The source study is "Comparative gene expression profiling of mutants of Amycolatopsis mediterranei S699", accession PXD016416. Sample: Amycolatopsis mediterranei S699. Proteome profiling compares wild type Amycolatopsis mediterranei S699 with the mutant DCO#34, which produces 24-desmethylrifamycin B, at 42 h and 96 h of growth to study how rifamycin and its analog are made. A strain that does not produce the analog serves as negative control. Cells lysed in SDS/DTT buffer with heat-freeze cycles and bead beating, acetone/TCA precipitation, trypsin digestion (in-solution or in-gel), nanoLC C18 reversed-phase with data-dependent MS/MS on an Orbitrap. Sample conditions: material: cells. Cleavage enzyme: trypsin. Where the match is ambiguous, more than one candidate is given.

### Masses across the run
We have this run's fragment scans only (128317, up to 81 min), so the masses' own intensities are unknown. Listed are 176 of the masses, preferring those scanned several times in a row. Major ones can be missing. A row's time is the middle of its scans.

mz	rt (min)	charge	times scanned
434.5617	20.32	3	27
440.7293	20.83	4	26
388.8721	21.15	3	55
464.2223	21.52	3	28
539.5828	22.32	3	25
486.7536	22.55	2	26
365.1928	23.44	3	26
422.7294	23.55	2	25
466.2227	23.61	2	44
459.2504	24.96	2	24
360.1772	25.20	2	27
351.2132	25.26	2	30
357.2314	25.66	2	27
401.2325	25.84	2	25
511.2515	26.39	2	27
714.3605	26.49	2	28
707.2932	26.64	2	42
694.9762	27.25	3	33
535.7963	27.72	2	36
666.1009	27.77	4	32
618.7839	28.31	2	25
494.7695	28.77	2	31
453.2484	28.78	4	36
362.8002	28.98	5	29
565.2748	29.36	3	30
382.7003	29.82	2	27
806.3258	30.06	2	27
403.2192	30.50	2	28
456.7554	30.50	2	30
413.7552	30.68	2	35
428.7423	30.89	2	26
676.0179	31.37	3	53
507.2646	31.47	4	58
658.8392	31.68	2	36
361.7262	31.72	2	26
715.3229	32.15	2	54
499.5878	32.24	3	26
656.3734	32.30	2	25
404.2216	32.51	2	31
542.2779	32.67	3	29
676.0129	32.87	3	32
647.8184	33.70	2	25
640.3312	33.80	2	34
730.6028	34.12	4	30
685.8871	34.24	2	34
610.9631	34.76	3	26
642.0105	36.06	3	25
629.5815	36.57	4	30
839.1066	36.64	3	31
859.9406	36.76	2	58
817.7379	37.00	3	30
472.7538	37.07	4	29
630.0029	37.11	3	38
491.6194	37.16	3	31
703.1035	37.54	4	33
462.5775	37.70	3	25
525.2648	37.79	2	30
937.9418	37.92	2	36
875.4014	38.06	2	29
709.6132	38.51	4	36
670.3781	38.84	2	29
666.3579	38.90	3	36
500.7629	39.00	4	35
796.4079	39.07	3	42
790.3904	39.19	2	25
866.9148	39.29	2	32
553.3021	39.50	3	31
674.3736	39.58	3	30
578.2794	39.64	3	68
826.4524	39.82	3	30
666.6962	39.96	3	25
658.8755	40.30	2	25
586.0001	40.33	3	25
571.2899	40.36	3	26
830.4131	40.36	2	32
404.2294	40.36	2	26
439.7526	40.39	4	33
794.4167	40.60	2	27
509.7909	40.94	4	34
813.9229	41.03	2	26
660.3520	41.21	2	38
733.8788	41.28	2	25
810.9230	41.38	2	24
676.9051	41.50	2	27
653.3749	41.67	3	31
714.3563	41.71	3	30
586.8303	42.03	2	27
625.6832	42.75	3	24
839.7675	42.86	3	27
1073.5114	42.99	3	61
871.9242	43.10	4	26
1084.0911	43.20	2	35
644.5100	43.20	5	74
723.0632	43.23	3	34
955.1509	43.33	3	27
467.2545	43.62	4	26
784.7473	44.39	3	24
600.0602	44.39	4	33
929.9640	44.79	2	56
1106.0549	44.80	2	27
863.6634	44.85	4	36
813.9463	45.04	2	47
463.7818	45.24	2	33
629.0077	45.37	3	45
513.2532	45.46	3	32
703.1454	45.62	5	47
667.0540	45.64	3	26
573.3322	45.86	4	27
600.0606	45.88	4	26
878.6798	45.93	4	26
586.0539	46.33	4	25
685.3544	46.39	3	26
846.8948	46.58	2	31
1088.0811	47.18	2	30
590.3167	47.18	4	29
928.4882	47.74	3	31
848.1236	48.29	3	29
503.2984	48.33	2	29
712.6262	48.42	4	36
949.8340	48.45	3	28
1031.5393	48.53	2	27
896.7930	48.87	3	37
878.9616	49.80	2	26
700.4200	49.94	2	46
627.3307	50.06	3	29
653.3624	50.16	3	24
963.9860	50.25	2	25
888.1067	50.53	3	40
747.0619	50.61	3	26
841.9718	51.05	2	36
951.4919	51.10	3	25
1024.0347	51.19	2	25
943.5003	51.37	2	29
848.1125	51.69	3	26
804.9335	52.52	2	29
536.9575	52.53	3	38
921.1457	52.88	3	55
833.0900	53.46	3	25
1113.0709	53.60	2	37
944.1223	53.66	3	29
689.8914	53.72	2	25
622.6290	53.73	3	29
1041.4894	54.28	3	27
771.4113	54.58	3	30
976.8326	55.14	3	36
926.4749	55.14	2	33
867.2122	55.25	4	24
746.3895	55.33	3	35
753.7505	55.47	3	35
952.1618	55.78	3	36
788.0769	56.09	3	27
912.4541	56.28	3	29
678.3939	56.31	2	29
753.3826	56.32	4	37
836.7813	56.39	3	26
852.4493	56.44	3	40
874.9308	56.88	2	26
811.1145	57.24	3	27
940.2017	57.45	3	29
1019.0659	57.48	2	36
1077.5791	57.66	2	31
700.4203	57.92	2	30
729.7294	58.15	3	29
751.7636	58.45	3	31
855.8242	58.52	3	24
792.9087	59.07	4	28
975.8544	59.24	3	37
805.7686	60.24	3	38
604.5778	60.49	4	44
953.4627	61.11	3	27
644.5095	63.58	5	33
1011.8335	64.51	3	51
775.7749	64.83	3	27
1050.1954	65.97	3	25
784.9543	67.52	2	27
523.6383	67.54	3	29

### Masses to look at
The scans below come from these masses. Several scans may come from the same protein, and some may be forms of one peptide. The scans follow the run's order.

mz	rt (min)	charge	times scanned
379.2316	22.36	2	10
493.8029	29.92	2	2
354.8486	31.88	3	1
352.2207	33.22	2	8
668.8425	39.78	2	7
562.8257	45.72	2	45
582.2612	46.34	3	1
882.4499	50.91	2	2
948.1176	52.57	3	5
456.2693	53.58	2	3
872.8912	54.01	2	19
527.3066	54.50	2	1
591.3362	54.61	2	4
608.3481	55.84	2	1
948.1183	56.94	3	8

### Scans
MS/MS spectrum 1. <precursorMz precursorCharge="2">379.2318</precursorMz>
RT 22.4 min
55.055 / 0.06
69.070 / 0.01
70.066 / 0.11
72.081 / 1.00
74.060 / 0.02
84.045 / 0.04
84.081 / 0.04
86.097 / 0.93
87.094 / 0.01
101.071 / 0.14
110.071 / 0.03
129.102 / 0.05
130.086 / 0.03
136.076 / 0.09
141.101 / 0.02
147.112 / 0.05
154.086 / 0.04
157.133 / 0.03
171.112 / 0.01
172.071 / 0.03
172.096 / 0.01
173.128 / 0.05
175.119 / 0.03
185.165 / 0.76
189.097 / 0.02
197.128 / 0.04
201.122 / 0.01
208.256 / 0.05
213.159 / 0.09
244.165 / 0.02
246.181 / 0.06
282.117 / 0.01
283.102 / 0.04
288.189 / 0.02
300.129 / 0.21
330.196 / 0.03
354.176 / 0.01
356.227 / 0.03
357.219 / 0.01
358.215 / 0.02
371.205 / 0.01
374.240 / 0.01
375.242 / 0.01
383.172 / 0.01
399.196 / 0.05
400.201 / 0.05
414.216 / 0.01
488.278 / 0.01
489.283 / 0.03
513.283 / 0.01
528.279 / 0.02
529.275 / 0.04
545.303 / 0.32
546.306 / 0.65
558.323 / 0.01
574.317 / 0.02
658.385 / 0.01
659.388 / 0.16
Call: VIGNQVK - secure
Interpreted peaks: 72.08 is Imm-V; 84.05 is Imm-Q-NH3; 84.08 is Imm-K-NH3; 86.10 is Imm-L/I; 101.07 is Imm-Q; 129.10 is y(1)-H2O; 130.09 is y(1)-NH3; 147.11 is y(1); 171.11 is internal-IG; 172.07 is internal-GN; 185.17 is a(2); 213.16 is b(2); 246.18 is y(2); 300.13 is internal-GNQ; 356.23 is y(3)-H2O; 374.24 is y(3); 399.20 is internal-GNQV; 488.28 is y(4); 528.28 is y(5)-NH3; 545.30 is y(5); 658.39 is y(6)

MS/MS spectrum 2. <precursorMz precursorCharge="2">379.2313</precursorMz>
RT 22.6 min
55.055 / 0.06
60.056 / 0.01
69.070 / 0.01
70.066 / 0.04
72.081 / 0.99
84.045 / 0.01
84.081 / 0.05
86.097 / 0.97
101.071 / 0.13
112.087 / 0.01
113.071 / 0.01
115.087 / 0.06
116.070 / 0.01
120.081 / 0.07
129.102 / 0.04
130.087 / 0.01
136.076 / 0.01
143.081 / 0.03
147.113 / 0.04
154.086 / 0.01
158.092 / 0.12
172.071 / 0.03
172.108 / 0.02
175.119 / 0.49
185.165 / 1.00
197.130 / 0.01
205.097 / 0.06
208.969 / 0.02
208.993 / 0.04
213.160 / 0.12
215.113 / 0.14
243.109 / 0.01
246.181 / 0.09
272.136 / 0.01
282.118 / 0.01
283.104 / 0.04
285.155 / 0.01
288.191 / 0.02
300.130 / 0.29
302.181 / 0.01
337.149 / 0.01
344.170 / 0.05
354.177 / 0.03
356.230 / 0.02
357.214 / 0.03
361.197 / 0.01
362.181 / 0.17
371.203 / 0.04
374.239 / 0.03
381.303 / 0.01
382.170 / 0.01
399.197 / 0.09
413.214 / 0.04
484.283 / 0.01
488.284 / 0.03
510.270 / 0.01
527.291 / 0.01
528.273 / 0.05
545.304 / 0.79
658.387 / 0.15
The same precursor as scan 1 and at about the same time. The peaks in common include scan 1's b(2), y(1), y(2), y(3), y(4), y(5) and y(6).
Call: VIGNQVK - secure
Interpreted peaks: 72.08 is Imm-V; 84.05 is Imm-Q-NH3; 84.08 is Imm-K-NH3; 86.10 is Imm-L/I; 101.07 is Imm-Q; 129.10 is y(1)-H2O; 130.09 is y(1)-NH3; 147.11 is y(1); 172.07 is internal-GN; 185.17 is a(2); 213.16 is b(2); 215.11 is internal-NQ-CO; 243.11 is internal-NQ; 246.18 is y(2); 285.16 is internal-IGN; 300.13 is internal-GNQ; 356.23 is y(3)-H2O; 357.21 is y(3)-NH3; 374.24 is y(3); 399.20 is internal-GNQV; 413.21 is internal-IGNQ; 488.28 is y(4); 528.27 is y(5)-NH3; 545.30 is y(5); 658.39 is y(6)

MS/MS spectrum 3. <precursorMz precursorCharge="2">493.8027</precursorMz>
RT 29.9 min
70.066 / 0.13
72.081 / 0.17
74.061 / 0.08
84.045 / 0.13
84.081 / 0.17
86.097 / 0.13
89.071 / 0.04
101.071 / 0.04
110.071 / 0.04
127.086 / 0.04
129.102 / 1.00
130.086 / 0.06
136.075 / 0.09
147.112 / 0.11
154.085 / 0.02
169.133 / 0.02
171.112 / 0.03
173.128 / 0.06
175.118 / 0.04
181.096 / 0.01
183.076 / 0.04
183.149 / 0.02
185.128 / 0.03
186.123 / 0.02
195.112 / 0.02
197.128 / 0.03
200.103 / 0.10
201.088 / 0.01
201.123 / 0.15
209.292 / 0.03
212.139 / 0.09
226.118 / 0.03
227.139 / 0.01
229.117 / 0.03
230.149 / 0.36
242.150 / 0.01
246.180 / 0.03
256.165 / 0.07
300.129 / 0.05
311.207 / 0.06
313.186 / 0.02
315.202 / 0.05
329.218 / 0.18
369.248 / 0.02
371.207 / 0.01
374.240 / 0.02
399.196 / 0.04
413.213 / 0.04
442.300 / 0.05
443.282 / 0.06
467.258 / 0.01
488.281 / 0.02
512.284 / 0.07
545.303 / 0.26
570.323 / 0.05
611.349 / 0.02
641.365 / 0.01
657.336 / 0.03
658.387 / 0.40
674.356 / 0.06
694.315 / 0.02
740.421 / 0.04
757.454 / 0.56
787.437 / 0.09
Against scan 1, the neutral mass is about 229.14 Da heavier. The peaks in common include scan 1's y(1), y(2), y(3), y(4), y(5) and y(6). Moved by the same mass: that scan's b(2) to 442.30 (b(4) here).
Call: TKVIGNQVK - secure
Interpreted peaks: 72.08 is Imm-V; 74.06 is a(1); 84.05 is Imm-Q-NH3; 84.08 is Imm-K-NH3; 86.10 is Imm-L/I; 101.07 is Imm-Q; 129.10 is y(1)-H2O; 130.09 is y(1)-NH3; 147.11 is y(1); 171.11 is internal-IG; 212.14 is b(2)-H2O; 230.15 is b(2); 246.18 is y(2); 300.13 is internal-GNQ; 311.21 is b(3)-H2O; 329.22 is b(3); 374.24 is y(3); 399.20 is internal-GNQV; 413.21 is internal-IGNQ; 442.30 is b(4); 443.28 is y(8)++; 488.28 is y(4); 545.30 is y(5); 641.37 is y(6)-NH3; 658.39 is y(6); 740.42 is y(7)-NH3; 757.45 is y(7)

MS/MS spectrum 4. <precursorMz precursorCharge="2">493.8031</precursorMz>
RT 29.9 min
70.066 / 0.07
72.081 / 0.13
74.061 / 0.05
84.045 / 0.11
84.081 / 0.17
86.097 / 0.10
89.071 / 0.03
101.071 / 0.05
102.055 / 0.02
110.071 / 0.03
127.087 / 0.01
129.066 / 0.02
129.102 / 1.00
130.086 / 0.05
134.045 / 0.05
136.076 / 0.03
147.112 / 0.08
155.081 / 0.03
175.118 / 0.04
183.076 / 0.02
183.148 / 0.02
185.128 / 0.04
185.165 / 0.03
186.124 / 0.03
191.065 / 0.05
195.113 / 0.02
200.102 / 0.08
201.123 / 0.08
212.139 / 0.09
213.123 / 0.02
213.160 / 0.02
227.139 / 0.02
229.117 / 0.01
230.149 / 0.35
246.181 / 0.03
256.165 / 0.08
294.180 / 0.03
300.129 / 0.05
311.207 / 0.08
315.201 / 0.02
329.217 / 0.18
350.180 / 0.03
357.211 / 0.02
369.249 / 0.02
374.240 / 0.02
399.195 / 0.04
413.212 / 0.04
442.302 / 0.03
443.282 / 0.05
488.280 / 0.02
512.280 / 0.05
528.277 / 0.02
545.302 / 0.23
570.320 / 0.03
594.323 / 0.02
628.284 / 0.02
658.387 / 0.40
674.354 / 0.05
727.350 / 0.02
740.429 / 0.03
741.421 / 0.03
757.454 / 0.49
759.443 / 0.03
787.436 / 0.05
The same precursor as scan 3 and at about the same time. The peaks in common include that scan's y(1), y(2), y(3), y(4), y(5), y(6), y(7) and y(8)++.
Call: TKVIGNQVK - secure
Interpreted peaks: 72.08 is Imm-V; 74.06 is a(1); 84.05 is Imm-Q-NH3; 84.08 is Imm-K-NH3; 86.10 is Imm-L/I; 101.07 is Imm-Q; 129.10 is y(1)-H2O; 130.09 is y(1)-NH3; 147.11 is y(1); 185.17 is internal-VI-CO; 212.14 is b(2)-H2O; 213.12 is b(2)-NH3; 213.16 is internal-VI; 230.15 is b(2); 246.18 is y(2); 300.13 is internal-GNQ; 311.21 is b(3)-H2O; 329.22 is b(3); 357.21 is y(3)-NH3; 374.24 is y(3); 399.20 is internal-GNQV; 413.21 is internal-IGNQ; 442.30 is b(4); 443.28 is y(8)++; 488.28 is y(4); 528.28 is y(5)-NH3; 545.30 is y(5); 658.39 is y(6); 740.43 is y(7)-NH3; 741.42 is b(7); 757.45 is y(7)

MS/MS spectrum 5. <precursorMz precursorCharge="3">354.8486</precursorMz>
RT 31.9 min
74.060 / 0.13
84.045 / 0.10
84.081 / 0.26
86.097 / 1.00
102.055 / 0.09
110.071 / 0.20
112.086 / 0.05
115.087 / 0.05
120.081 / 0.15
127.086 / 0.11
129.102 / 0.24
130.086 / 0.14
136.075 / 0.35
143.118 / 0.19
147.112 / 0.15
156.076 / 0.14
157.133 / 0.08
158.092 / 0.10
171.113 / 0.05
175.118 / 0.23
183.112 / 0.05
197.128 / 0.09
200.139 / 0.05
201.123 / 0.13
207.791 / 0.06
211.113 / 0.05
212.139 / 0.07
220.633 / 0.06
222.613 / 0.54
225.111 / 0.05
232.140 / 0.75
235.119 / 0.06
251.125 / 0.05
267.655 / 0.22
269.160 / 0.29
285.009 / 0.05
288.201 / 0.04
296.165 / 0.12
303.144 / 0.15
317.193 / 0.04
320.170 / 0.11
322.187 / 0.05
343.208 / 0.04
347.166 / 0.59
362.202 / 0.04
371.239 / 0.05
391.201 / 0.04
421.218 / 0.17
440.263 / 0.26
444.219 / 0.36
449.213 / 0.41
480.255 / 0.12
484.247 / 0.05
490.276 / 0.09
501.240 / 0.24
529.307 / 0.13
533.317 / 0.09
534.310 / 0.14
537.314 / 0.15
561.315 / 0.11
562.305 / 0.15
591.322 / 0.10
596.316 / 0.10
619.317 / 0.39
Call: YRELGPDGR - secure
Interpreted peaks: 84.05 is Imm-E-H2O; 86.10 is Imm-L/I; 102.06 is Imm-E; 112.09 is Imm-R-NH3; 136.08 is Imm-Y; 143.12 is internal-LG-CO; 158.09 is y(1)-NH3; 171.11 is internal-LG; 175.12 is y(1); 222.61 is y(4)++; 225.11 is b(3)++; 232.14 is y(2); 251.13 is y(5)++; 303.14 is b(2)-NH3; 320.17 is b(2); 347.17 is y(3); 421.22 is a(3); 444.22 is y(4); 449.21 is b(3); 501.24 is y(5); 591.32 is a(5); 596.32 is y(6)-H2O; 619.32 is b(5)

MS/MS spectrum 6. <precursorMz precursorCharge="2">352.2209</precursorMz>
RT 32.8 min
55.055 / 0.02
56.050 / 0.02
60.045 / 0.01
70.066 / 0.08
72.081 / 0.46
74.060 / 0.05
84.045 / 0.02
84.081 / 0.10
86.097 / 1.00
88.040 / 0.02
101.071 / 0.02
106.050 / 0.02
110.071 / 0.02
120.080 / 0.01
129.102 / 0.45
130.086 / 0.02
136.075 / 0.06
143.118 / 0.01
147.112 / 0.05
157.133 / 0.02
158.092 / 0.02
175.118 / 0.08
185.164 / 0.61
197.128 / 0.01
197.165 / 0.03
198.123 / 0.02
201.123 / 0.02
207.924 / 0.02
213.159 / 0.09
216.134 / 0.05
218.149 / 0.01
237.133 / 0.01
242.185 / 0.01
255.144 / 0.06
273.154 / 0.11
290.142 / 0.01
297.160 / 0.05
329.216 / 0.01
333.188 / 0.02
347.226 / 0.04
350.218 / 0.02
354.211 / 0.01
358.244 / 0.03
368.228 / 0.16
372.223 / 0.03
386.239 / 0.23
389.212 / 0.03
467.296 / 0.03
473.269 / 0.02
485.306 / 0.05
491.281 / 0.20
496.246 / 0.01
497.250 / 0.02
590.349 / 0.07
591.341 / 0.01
Call: LVGSKLS - secure
Interpreted peaks: 60.05 is Imm-S; 72.08 is Imm-V; 84.08 is Imm-K-NH3; 86.10 is Imm-L/I; 88.04 is y(1)-H2O; 106.05 is y(1); 185.16 is a(2); 198.12 is internal-SK-H2O; 201.12 is y(2)-H2O; 213.16 is b(2); 216.13 is internal-SK; 242.19 is a(3); 255.14 is internal-GSK-H2O; 273.15 is internal-GSK; 329.22 is y(3)-H2O; 347.23 is y(3); 372.22 is internal-VGSK; 386.24 is internal-GSKL; 467.30 is b(5)-H2O; 473.27 is y(5)-H2O; 485.31 is b(5); 491.28 is y(5); 590.35 is y(6)

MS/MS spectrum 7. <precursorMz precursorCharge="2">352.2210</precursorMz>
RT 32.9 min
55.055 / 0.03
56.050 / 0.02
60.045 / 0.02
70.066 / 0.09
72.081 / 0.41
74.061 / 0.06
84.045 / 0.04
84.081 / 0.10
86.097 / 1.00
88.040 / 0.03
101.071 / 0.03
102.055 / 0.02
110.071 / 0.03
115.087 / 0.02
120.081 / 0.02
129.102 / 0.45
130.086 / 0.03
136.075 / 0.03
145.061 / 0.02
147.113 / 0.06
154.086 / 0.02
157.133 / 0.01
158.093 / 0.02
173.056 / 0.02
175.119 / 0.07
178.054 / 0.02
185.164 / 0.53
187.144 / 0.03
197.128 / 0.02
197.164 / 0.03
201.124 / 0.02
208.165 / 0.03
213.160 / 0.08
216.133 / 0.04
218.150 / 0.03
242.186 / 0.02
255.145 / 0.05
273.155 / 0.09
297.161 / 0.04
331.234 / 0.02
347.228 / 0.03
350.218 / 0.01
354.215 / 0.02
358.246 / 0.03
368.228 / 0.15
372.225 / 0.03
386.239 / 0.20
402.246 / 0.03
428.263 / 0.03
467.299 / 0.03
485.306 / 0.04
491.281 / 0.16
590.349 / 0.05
Same precursor as scan 6 and at about the same time. Shared peaks include scan 6's b(2), b(5), y(3), y(5) and y(6).
Call: LVGSKLS - probable
Interpreted peaks: 60.05 is Imm-S; 72.08 is Imm-V; 84.08 is Imm-K-NH3; 86.10 is Imm-L/I; 88.04 is y(1)-H2O; 145.06 is internal-GS; 185.16 is a(2); 201.12 is y(2)-H2O; 213.16 is b(2); 216.13 is internal-SK; 242.19 is a(3); 255.15 is internal-GSK-H2O; 273.16 is internal-GSK; 347.23 is y(3); 372.23 is internal-VGSK; 386.24 is internal-GSKL; 467.30 is b(5)-H2O; 485.31 is b(5); 491.28 is y(5); 590.35 is y(6)

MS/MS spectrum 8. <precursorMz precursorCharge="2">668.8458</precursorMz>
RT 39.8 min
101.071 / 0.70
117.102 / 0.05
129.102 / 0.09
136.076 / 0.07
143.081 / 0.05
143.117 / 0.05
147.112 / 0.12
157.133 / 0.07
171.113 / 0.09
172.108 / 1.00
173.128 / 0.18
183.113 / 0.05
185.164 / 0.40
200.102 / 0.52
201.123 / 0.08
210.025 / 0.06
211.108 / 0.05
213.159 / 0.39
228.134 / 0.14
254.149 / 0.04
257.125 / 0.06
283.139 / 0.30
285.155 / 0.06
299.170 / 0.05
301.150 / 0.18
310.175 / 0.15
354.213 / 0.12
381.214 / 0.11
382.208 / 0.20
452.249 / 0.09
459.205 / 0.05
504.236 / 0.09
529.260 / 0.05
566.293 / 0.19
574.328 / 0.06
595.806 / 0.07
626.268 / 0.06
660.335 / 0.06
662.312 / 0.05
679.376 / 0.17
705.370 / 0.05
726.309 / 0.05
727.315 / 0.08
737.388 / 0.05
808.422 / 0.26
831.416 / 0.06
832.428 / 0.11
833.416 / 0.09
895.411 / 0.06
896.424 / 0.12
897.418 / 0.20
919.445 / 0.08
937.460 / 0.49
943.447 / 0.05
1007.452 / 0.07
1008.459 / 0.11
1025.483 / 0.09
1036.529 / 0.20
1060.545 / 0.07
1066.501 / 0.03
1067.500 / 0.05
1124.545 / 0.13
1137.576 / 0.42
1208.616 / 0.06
Call: [Carbamidomethyl]-AATVEEINAAYK - favoured
Interpreted peaks: 101.07 is a(1); 129.10 is y(1)-H2O; 136.08 is Imm-Y; 143.08 is internal-AA; 147.11 is y(1); 172.11 is a(2); 173.13 is internal-TV-CO; 183.11 is internal-TV-H2O; 200.10 is b(2); 201.12 is internal-TV; 228.13 is internal-IN; 257.13 is internal-NAA; 283.14 is b(3)-H2O; 299.17 is internal-INA; 301.15 is b(3); 310.18 is y(2); 381.21 is y(3); 382.21 is b(4)-H2O; 452.25 is y(4); 459.21 is internal-TVEE; 529.26 is b(5); 566.29 is y(5); 595.81 is y(11)-H2O++; 679.38 is y(6); 808.42 is y(7); 919.45 is y(8)-H2O; 937.46 is y(8); 1036.53 is y(9); 1137.58 is y(10); 1208.62 is y(11)

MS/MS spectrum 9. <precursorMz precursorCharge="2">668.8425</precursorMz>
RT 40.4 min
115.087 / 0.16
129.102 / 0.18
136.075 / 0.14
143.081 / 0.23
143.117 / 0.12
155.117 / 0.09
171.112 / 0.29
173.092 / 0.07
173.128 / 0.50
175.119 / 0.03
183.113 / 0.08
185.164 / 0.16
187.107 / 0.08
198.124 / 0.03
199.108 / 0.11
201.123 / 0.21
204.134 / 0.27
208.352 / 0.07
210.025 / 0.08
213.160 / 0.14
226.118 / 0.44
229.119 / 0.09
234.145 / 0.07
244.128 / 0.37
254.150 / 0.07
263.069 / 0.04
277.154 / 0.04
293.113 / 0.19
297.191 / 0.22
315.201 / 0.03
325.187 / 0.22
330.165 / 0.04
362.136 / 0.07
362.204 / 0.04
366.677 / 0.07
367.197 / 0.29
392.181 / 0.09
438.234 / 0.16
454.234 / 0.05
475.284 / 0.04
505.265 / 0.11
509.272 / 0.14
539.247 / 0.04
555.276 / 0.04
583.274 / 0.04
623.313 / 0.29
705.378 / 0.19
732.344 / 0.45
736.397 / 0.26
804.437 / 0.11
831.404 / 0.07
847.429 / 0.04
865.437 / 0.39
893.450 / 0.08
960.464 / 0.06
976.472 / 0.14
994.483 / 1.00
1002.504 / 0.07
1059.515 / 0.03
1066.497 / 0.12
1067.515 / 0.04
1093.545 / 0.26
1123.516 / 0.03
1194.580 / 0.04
Call: no peptide assigned

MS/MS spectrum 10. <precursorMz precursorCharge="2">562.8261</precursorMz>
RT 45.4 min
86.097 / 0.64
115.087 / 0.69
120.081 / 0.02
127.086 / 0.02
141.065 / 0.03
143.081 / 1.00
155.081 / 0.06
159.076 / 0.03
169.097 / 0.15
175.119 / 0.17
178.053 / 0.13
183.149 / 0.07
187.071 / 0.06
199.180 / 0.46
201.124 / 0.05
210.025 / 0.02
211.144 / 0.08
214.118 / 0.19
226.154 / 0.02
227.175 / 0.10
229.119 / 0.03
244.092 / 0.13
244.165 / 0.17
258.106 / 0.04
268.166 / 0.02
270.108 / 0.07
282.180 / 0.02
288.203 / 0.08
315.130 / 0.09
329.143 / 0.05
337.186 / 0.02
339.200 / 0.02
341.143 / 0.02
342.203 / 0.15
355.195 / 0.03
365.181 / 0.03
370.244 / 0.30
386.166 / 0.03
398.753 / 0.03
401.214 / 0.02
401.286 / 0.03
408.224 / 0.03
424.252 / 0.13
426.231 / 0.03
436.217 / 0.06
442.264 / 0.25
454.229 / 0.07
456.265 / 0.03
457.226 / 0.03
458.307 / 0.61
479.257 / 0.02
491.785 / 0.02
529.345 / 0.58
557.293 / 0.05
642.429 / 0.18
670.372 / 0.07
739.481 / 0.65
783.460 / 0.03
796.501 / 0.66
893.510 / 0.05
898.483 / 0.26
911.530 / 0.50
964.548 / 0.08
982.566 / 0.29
Call: AAADGPLAGILR - secure
Interpreted peaks: 86.10 is Imm-L/I; 115.09 is a(2); 127.09 is internal-GP-CO; 143.08 is b(2); 155.08 is internal-GP; 159.08 is internal-AD-CO; 175.12 is y(1); 183.15 is internal-PL-CO; 187.07 is internal-AD; 199.18 is internal-IL-CO; 211.14 is internal-PL; 214.12 is b(3); 227.18 is internal-IL; 244.09 is internal-ADG; 258.11 is internal-AAD; 268.17 is internal-GPL; 270.11 is internal-DGP; 282.18 is internal-PLA; 288.20 is y(2); 315.13 is internal-AADG; 329.14 is b(4); 339.20 is internal-GPLA; 341.14 is internal-ADGP; 370.24 is y(7)++; 386.17 is b(5); 398.75 is y(8)++; 401.29 is y(3); 456.27 is y(9)++; 458.31 is y(4); 491.79 is y(10)++; 529.35 is y(5); 642.43 is y(6); 739.48 is y(7); 796.50 is y(8); 893.51 is y(9)-H2O; 911.53 is y(9); 964.55 is y(10)-H2O; 982.57 is y(10)

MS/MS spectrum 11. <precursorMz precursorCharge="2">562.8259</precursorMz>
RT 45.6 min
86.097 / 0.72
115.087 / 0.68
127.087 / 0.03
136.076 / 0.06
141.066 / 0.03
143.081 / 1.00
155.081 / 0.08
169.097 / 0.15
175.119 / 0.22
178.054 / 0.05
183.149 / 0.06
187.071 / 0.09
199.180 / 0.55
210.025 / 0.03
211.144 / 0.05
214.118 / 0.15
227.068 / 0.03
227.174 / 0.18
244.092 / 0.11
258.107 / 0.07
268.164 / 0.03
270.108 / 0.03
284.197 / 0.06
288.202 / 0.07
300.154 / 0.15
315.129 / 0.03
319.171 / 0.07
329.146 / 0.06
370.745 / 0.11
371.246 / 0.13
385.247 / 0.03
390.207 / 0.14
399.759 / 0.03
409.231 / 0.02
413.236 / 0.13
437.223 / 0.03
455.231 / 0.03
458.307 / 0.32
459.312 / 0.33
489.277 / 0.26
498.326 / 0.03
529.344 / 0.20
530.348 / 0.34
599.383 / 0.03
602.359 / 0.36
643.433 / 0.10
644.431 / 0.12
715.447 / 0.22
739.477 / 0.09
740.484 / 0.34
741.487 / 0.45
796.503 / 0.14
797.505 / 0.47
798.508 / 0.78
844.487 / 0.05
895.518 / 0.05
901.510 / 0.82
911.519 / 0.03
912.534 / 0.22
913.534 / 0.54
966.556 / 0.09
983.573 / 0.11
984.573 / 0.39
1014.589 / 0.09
Same precursor as scan 10 and at about the same time. Recurring here: that scan's b(3), b(4), y(1), y(2), y(4), y(5), y(7) and y(8).
Call: AAADGPLAGILR - secure
Interpreted peaks: 86.10 is Imm-L/I; 115.09 is a(2); 143.08 is b(2); 175.12 is y(1); 214.12 is b(3); 244.09 is internal-ADG; 258.11 is internal-AAD; 268.16 is internal-GPL; 270.11 is internal-DGP; 284.20 is internal-GIL; 288.20 is y(2); 315.13 is internal-AADG; 329.15 is b(4); 458.31 is y(4); 529.34 is y(5); 739.48 is y(7); 796.50 is y(8)

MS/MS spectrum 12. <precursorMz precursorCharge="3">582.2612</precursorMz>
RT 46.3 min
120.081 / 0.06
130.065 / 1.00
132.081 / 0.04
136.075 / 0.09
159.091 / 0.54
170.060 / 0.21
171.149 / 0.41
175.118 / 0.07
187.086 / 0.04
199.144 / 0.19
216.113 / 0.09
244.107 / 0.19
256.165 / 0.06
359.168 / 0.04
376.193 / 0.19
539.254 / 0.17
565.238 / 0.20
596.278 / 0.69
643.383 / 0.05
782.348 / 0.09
Call: VVGWYDNEWGYSNR - secure
Interpreted peaks: 136.08 is Imm-Y; 159.09 is Imm-W; 171.15 is a(2); 175.12 is y(1); 199.14 is b(2); 216.11 is internal-GW-CO; 244.11 is internal-GW; 256.17 is b(3); 359.17 is y(3)-NH3; 376.19 is y(3); 539.25 is y(4); 596.28 is y(5); 782.35 is y(6)

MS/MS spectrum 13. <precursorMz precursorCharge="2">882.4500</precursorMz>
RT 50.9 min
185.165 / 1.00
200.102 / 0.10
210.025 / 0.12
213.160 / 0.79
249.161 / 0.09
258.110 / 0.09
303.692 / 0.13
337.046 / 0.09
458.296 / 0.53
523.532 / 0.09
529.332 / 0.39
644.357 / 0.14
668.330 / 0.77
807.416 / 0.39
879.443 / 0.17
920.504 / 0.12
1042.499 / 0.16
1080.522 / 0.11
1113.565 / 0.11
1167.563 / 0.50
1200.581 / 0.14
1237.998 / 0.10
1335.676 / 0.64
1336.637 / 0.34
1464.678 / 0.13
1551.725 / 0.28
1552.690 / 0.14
Call: IVTDPASC[Carbamidomethyl]IYDAPLTK - secure
Interpreted peaks: 185.17 is a(2); 213.16 is b(2); 458.30 is y(4); 529.33 is y(5); 644.36 is y(6); 668.33 is y(12)++; 807.42 is y(7); 920.50 is y(8); 1167.56 is y(10); 1551.73 is y(14)

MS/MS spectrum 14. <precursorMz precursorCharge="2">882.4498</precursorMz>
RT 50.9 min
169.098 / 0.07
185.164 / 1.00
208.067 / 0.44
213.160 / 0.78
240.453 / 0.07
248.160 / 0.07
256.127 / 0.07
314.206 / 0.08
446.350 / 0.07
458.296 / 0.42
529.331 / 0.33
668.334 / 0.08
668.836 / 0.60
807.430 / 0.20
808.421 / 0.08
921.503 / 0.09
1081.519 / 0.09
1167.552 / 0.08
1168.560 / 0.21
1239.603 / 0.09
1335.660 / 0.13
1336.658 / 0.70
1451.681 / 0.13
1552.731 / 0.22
Same precursor as scan 13 and at about the same time. Shared peaks include that scan's b(2), y(4), y(5), y(7) and y(12)++.
Call: IVTDPASC[Carbamidomethyl]IYDAPLTK - secure
Interpreted peaks: 169.10 is internal-PA; 185.16 is a(2); 213.16 is b(2); 248.16 is y(2); 256.13 is internal-PAS; 314.21 is b(3); 458.30 is y(4); 529.33 is y(5); 668.33 is y(12)++; 807.43 is y(7); 1335.66 is y(12)

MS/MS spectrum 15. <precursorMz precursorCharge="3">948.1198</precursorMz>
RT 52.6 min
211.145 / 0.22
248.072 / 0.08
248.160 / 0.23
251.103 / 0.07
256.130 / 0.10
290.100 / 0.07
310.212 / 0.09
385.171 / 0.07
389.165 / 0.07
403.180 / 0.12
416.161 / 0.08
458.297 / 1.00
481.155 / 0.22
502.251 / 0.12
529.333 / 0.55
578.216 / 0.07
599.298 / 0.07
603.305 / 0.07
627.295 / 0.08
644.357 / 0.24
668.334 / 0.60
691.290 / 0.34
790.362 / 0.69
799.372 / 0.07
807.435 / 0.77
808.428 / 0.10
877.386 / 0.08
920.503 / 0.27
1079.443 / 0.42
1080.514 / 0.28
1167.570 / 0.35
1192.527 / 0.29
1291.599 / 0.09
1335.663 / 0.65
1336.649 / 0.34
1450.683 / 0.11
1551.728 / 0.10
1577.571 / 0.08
Compared with scan 13, this peptide measures about 1078.45 Da heavier. The peaks in common include that scan's y(4), y(5), y(6), y(7), y(8), y(10), y(12)++ and y(14). Shifted by that mass: scan 13's b(2) to 1291.60 (b(12) here).
Call: YSDDPIVSSDIVTDPASC[Carbamidomethyl]IYDAPLTK - secure
Interpreted peaks: 211.15 is internal-PI; 248.16 is y(2); 251.10 is b(2); 256.13 is internal-PAS; 310.21 is internal-PIV; 385.17 is internal-TDPA; 389.17 is internal-VSSD; 403.18 is internal-SSDI; 416.16 is internal-PASC[Carbamidomethyl]; 458.30 is y(4); 481.16 is b(4); 529.33 is y(5); 578.22 is b(5); 599.30 is internal-PIVSSD; 644.36 is y(6); 668.33 is y(12)++; 691.29 is b(6); 790.36 is b(7); 807.44 is y(7); 877.39 is b(8); 920.50 is y(8); 1079.44 is b(10); 1167.57 is y(10); 1192.53 is b(11); 1291.60 is b(12); 1335.66 is y(12); 1450.68 is y(13); 1551.73 is y(14)

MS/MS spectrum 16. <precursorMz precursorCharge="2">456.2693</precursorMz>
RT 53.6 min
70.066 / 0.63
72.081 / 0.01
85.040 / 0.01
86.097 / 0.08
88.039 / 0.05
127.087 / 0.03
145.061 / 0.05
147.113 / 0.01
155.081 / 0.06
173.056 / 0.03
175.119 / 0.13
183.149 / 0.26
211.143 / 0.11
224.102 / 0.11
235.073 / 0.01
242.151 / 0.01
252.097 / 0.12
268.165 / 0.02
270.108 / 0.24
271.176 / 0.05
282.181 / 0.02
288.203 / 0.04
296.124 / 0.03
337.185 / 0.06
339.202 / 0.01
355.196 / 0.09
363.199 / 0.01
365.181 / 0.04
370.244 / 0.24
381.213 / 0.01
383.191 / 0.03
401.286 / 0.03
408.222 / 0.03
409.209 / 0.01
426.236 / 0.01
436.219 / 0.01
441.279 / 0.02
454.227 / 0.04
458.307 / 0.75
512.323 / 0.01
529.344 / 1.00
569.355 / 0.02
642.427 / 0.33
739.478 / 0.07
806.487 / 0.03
Compared with scan 11, the neutral mass is about 213.11 Da lighter. Recurring here: that scan's y(1), y(2), y(4), y(5) and y(7).
Call: DGPLAGILR - secure
Interpreted peaks: 70.07 is Imm-P; 86.10 is Imm-L/I; 88.04 is a(1); 127.09 is internal-GP-CO; 145.06 is a(2); 155.08 is internal-GP; 173.06 is b(2); 175.12 is y(1); 183.15 is internal-PL-CO; 211.14 is internal-PL; 242.15 is internal-LAG; 252.10 is b(3)-H2O; 268.17 is internal-GPL; 270.11 is b(3); 271.18 is y(2)-NH3; 282.18 is internal-PLA; 288.20 is y(2); 339.20 is internal-GPLA; 355.20 is a(4); 365.18 is b(4)-H2O; 370.24 is y(7)++; 383.19 is b(4); 401.29 is y(3); 426.24 is a(5); 436.22 is b(5)-H2O; 441.28 is y(4)-NH3; 454.23 is b(5); 458.31 is y(4); 529.34 is y(5); 642.43 is y(6); 739.48 is y(7)

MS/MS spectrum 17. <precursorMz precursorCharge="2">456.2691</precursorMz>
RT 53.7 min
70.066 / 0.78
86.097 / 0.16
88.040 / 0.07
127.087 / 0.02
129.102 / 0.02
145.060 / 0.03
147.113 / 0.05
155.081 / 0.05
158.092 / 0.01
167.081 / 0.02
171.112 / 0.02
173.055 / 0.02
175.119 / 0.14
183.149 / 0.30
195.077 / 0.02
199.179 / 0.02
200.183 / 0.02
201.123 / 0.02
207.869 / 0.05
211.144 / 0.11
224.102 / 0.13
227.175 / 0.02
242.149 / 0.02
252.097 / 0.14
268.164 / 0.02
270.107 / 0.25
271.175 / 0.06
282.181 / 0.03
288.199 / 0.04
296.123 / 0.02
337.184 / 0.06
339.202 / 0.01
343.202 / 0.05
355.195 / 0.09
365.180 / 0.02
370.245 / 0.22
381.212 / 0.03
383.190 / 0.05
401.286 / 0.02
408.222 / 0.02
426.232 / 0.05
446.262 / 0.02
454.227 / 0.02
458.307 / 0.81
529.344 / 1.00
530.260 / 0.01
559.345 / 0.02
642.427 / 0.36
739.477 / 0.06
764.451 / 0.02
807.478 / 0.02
Same precursor as scan 16 and at about the same time. Recurring here: scan 16's y(1), y(2), y(3), y(4), y(5), y(6), y(7) and y(7)++.
Call: DGPLAGILR - secure
Interpreted peaks: 70.07 is Imm-P; 86.10 is Imm-L/I; 88.04 is a(1); 127.09 is internal-GP-CO; 145.06 is a(2); 155.08 is internal-GP; 158.09 is y(1)-NH3; 171.11 is internal-GI; 173.06 is b(2); 175.12 is y(1); 183.15 is internal-PL-CO; 199.18 is internal-IL-CO; 211.14 is internal-PL; 227.18 is internal-IL; 242.15 is internal-LAG; 252.10 is b(3)-H2O; 268.16 is internal-GPL; 270.11 is b(3); 271.18 is y(2)-NH3; 282.18 is internal-PLA; 288.20 is y(2); 339.20 is internal-GPLA; 355.20 is a(4); 365.18 is b(4)-H2O; 370.25 is y(7)++; 383.19 is b(4); 401.29 is y(3); 426.23 is a(5); 454.23 is b(5); 458.31 is y(4); 529.34 is y(5); 642.43 is y(6); 739.48 is y(7)

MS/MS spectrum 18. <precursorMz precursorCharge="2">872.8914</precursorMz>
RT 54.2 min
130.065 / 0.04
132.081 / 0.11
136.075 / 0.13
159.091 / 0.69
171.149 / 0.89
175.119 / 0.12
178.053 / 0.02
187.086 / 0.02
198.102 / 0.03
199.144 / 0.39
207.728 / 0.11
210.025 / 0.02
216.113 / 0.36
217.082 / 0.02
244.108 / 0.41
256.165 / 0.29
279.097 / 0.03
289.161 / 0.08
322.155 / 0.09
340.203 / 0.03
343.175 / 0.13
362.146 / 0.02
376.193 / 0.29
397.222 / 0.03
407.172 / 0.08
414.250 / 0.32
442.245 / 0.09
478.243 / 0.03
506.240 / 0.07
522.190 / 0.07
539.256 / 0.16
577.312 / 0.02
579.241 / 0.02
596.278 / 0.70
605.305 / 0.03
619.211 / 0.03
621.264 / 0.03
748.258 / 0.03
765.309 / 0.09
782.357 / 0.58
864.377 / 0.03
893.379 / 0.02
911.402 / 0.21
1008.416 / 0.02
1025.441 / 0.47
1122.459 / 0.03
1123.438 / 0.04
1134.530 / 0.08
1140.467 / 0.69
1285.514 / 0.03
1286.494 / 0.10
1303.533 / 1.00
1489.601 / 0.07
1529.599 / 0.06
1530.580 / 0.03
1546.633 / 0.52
Same neutral mass as scan 12, in a different charge state, but 8 min later. Recurring here: scan 12's b(2), b(3), y(1), y(3), y(4), y(5) and y(6).
Call: VVGWYDNEWGYSNR - secure
Interpreted peaks: 136.08 is Imm-Y; 159.09 is Imm-W; 171.15 is a(2); 175.12 is y(1); 199.14 is b(2); 216.11 is internal-GW-CO; 244.11 is internal-GW; 256.17 is b(3); 279.10 is internal-YD; 289.16 is y(2); 343.18 is internal-VGW; 376.19 is y(3); 407.17 is internal-GWY; 414.25 is a(4); 442.25 is b(4); 506.24 is internal-VGWY; 539.26 is y(4); 577.31 is a(5); 596.28 is y(5); 605.31 is b(5); 765.31 is y(12)-NH3++; 782.36 is y(6); 864.38 is prec-NH3++; 911.40 is y(7); 1008.42 is y(8)-NH3; 1025.44 is y(8); 1122.46 is y(9)-H2O; 1123.44 is y(9)-NH3; 1140.47 is y(9); 1285.51 is y(10)-H2O; 1286.49 is y(10)-NH3; 1303.53 is y(10); 1489.60 is y(11); 1529.60 is y(12)-NH3; 1546.63 is y(12)

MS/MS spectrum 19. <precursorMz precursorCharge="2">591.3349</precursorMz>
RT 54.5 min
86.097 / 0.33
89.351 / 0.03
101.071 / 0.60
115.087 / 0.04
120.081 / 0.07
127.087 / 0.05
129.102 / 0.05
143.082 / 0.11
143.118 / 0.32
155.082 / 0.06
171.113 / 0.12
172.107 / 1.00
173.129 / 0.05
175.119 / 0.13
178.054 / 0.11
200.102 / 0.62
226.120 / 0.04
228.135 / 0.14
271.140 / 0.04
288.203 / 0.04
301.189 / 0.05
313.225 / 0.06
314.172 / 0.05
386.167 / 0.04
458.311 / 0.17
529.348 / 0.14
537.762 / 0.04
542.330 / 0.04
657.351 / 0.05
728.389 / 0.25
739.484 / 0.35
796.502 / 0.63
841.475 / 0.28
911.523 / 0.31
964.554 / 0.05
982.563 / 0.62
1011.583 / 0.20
Against scan 10, this peptide measures about 57.02 Da heavier. Shared peaks include scan 10's y(1), y(2), y(4), y(5), y(7), y(8), y(9) and y(10). Moved by the same mass: scan 10's b(2) to 200.10, b(3) to 271.14, b(4) to 386.17.
Call: [Carbamidomethyl]-AAADGPLAGILR - uncertain
Interpreted peaks: 86.10 is Imm-L/I; 101.07 is a(1); 115.09 is internal-AA-CO; 127.09 is internal-GP-CO; 143.08 is internal-AA; 143.12 is internal-GI-CO; 155.08 is internal-GP; 171.11 is internal-GI; 172.11 is a(2); 175.12 is y(1); 200.10 is b(2); 271.14 is b(3); 288.20 is y(2); 386.17 is b(4); 458.31 is y(4); 529.35 is y(5); 739.48 is y(7); 796.50 is y(8); 911.52 is y(9); 964.55 is y(10)-H2O; 982.56 is y(10)

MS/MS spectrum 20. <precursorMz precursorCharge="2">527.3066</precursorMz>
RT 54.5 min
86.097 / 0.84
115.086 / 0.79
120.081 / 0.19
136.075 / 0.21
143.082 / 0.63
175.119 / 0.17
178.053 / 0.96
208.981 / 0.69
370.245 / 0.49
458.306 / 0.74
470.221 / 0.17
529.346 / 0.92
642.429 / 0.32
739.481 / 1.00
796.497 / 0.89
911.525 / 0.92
Against scan 11, the neutral mass is about 71.04 Da lighter. Recurring here: that scan's b(2), y(1), y(4), y(5), y(7) and y(8).
Call: AADGPLAGILR - secure
Interpreted peaks: 86.10 is Imm-L/I; 115.09 is a(2); 143.08 is b(2); 175.12 is y(1); 370.25 is y(7)++; 458.31 is y(4); 529.35 is y(5); 642.43 is y(6); 739.48 is y(7); 796.50 is y(8); 911.53 is y(9)

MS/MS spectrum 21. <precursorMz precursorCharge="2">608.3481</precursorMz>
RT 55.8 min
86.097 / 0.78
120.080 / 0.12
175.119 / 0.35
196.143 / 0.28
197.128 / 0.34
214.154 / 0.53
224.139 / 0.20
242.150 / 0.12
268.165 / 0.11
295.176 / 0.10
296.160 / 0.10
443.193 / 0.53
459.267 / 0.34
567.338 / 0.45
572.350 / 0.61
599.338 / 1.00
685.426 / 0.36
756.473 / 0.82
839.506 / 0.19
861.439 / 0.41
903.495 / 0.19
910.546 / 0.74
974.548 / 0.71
Call: QLAM[Oxidation]ALLNLGR - secure
Interpreted peaks: 86.10 is Imm-L/I; 175.12 is y(1); 214.15 is a(2); 224.14 is b(2)-H2O; 242.15 is b(2); 295.18 is b(3)-H2O; 296.16 is b(3)-NH3; 443.19 is b(4)-NH3; 459.27 is y(4); 572.35 is y(5); 599.34 is prec-H2O++; 756.47 is y(7); 839.51 is y(8)-CH4SO; 910.55 is y(9)-CH4SO; 974.55 is y(9)

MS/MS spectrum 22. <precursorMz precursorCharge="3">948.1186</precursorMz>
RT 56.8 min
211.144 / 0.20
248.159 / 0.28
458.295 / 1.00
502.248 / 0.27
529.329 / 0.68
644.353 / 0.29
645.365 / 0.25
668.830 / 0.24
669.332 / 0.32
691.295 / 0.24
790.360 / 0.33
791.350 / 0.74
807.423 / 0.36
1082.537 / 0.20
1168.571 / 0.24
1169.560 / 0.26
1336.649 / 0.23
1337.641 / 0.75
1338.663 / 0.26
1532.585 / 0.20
Same precursor as scan 15, but 4 min later. Recurring here: scan 15's b(6), b(7), y(2), y(4), y(5), y(6) and y(7).
Call: YSDDPIVSSDIVTDPASC[Carbamidomethyl]IYDAPLTK - probable
Interpreted peaks: 211.14 is internal-PI; 248.16 is y(2); 458.30 is y(4); 529.33 is y(5); 644.35 is y(6); 691.30 is b(6); 790.36 is b(7); 807.42 is y(7)

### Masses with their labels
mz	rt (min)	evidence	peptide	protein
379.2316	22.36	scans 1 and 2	VIGNQVK	Glyceraldehyde-3-phosphate dehydrogenase (A0A9R0NVE4)
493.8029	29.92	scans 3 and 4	TKVIGNQVK	Glyceraldehyde-3-phosphate dehydrogenase (A0A9R0NVE4)
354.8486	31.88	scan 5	YRELGPDGR	Chorismate mutase (A0A9R0NRI1)
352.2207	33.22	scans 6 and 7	LVGSKLS	Glyceraldehyde-3-phosphate dehydrogenase (A0A9R0NVE4)
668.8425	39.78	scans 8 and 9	[Carbamidomethyl]-AATVEEINAAYK (uncertain)	Glyceraldehyde-3-phosphate dehydrogenase (A0A9R0NVE4), if the peptide is right
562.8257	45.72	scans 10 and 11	AAADGPLAGILR	Glyceraldehyde-3-phosphate dehydrogenase (A0A9R0NVE4)
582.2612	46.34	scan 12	VVGWYDNEWGYSNR	Glyceraldehyde-3-phosphate dehydrogenase (A0A9R0NVE4)
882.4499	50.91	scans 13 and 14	IVTDPASC[Carbamidomethyl]IYDAPLTK	Glyceraldehyde-3-phosphate dehydrogenase (A0A9R0NVE4)
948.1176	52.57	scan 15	YSDDPIVSSDIVTDPASC[Carbamidomethyl]IYDAPLTK	Glyceraldehyde-3-phosphate dehydrogenase (A0A9R0NVE4)
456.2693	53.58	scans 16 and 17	DGPLAGILR	Glyceraldehyde-3-phosphate dehydrogenase (A0A9R0NVE4)
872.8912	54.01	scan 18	VVGWYDNEWGYSNR	Glyceraldehyde-3-phosphate dehydrogenase (A0A9R0NVE4)
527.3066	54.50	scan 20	AADGPLAGILR	Glyceraldehyde-3-phosphate dehydrogenase (A0A9R0NVE4)
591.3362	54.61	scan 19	[Carbamidomethyl]-AAADGPLAGILR (uncertain)	Glyceraldehyde-3-phosphate dehydrogenase (A0A9R0NVE4), if the peptide is right
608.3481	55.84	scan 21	QLAM[Oxidation]ALLNLGR	Chorismate mutase (A0A9R0NRI1)
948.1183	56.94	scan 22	YSDDPIVSSDIVTDPASC[Carbamidomethyl]IYDAPLTK	Glyceraldehyde-3-phosphate dehydrogenase (A0A9R0NVE4)

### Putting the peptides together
- Scans 1, 2, 3, 4, 6, 7, 10, 11, 12, 13, 14, 15, 16, 17, 18, 20 and 22: 9 peptides of Glyceraldehyde-3-phosphate dehydrogenase (RAM_14220, A0A9R0NVE4). These scans cover residues 263-321 and 328-334 of its 334 residues. Scans 8 and 19 may belong here too.
- Scans 5 and 21: 2 peptides of Chorismate mutase (RAM_04065, A0A9R0NRI1). These scans cover residues 74-93 of its 98 residues.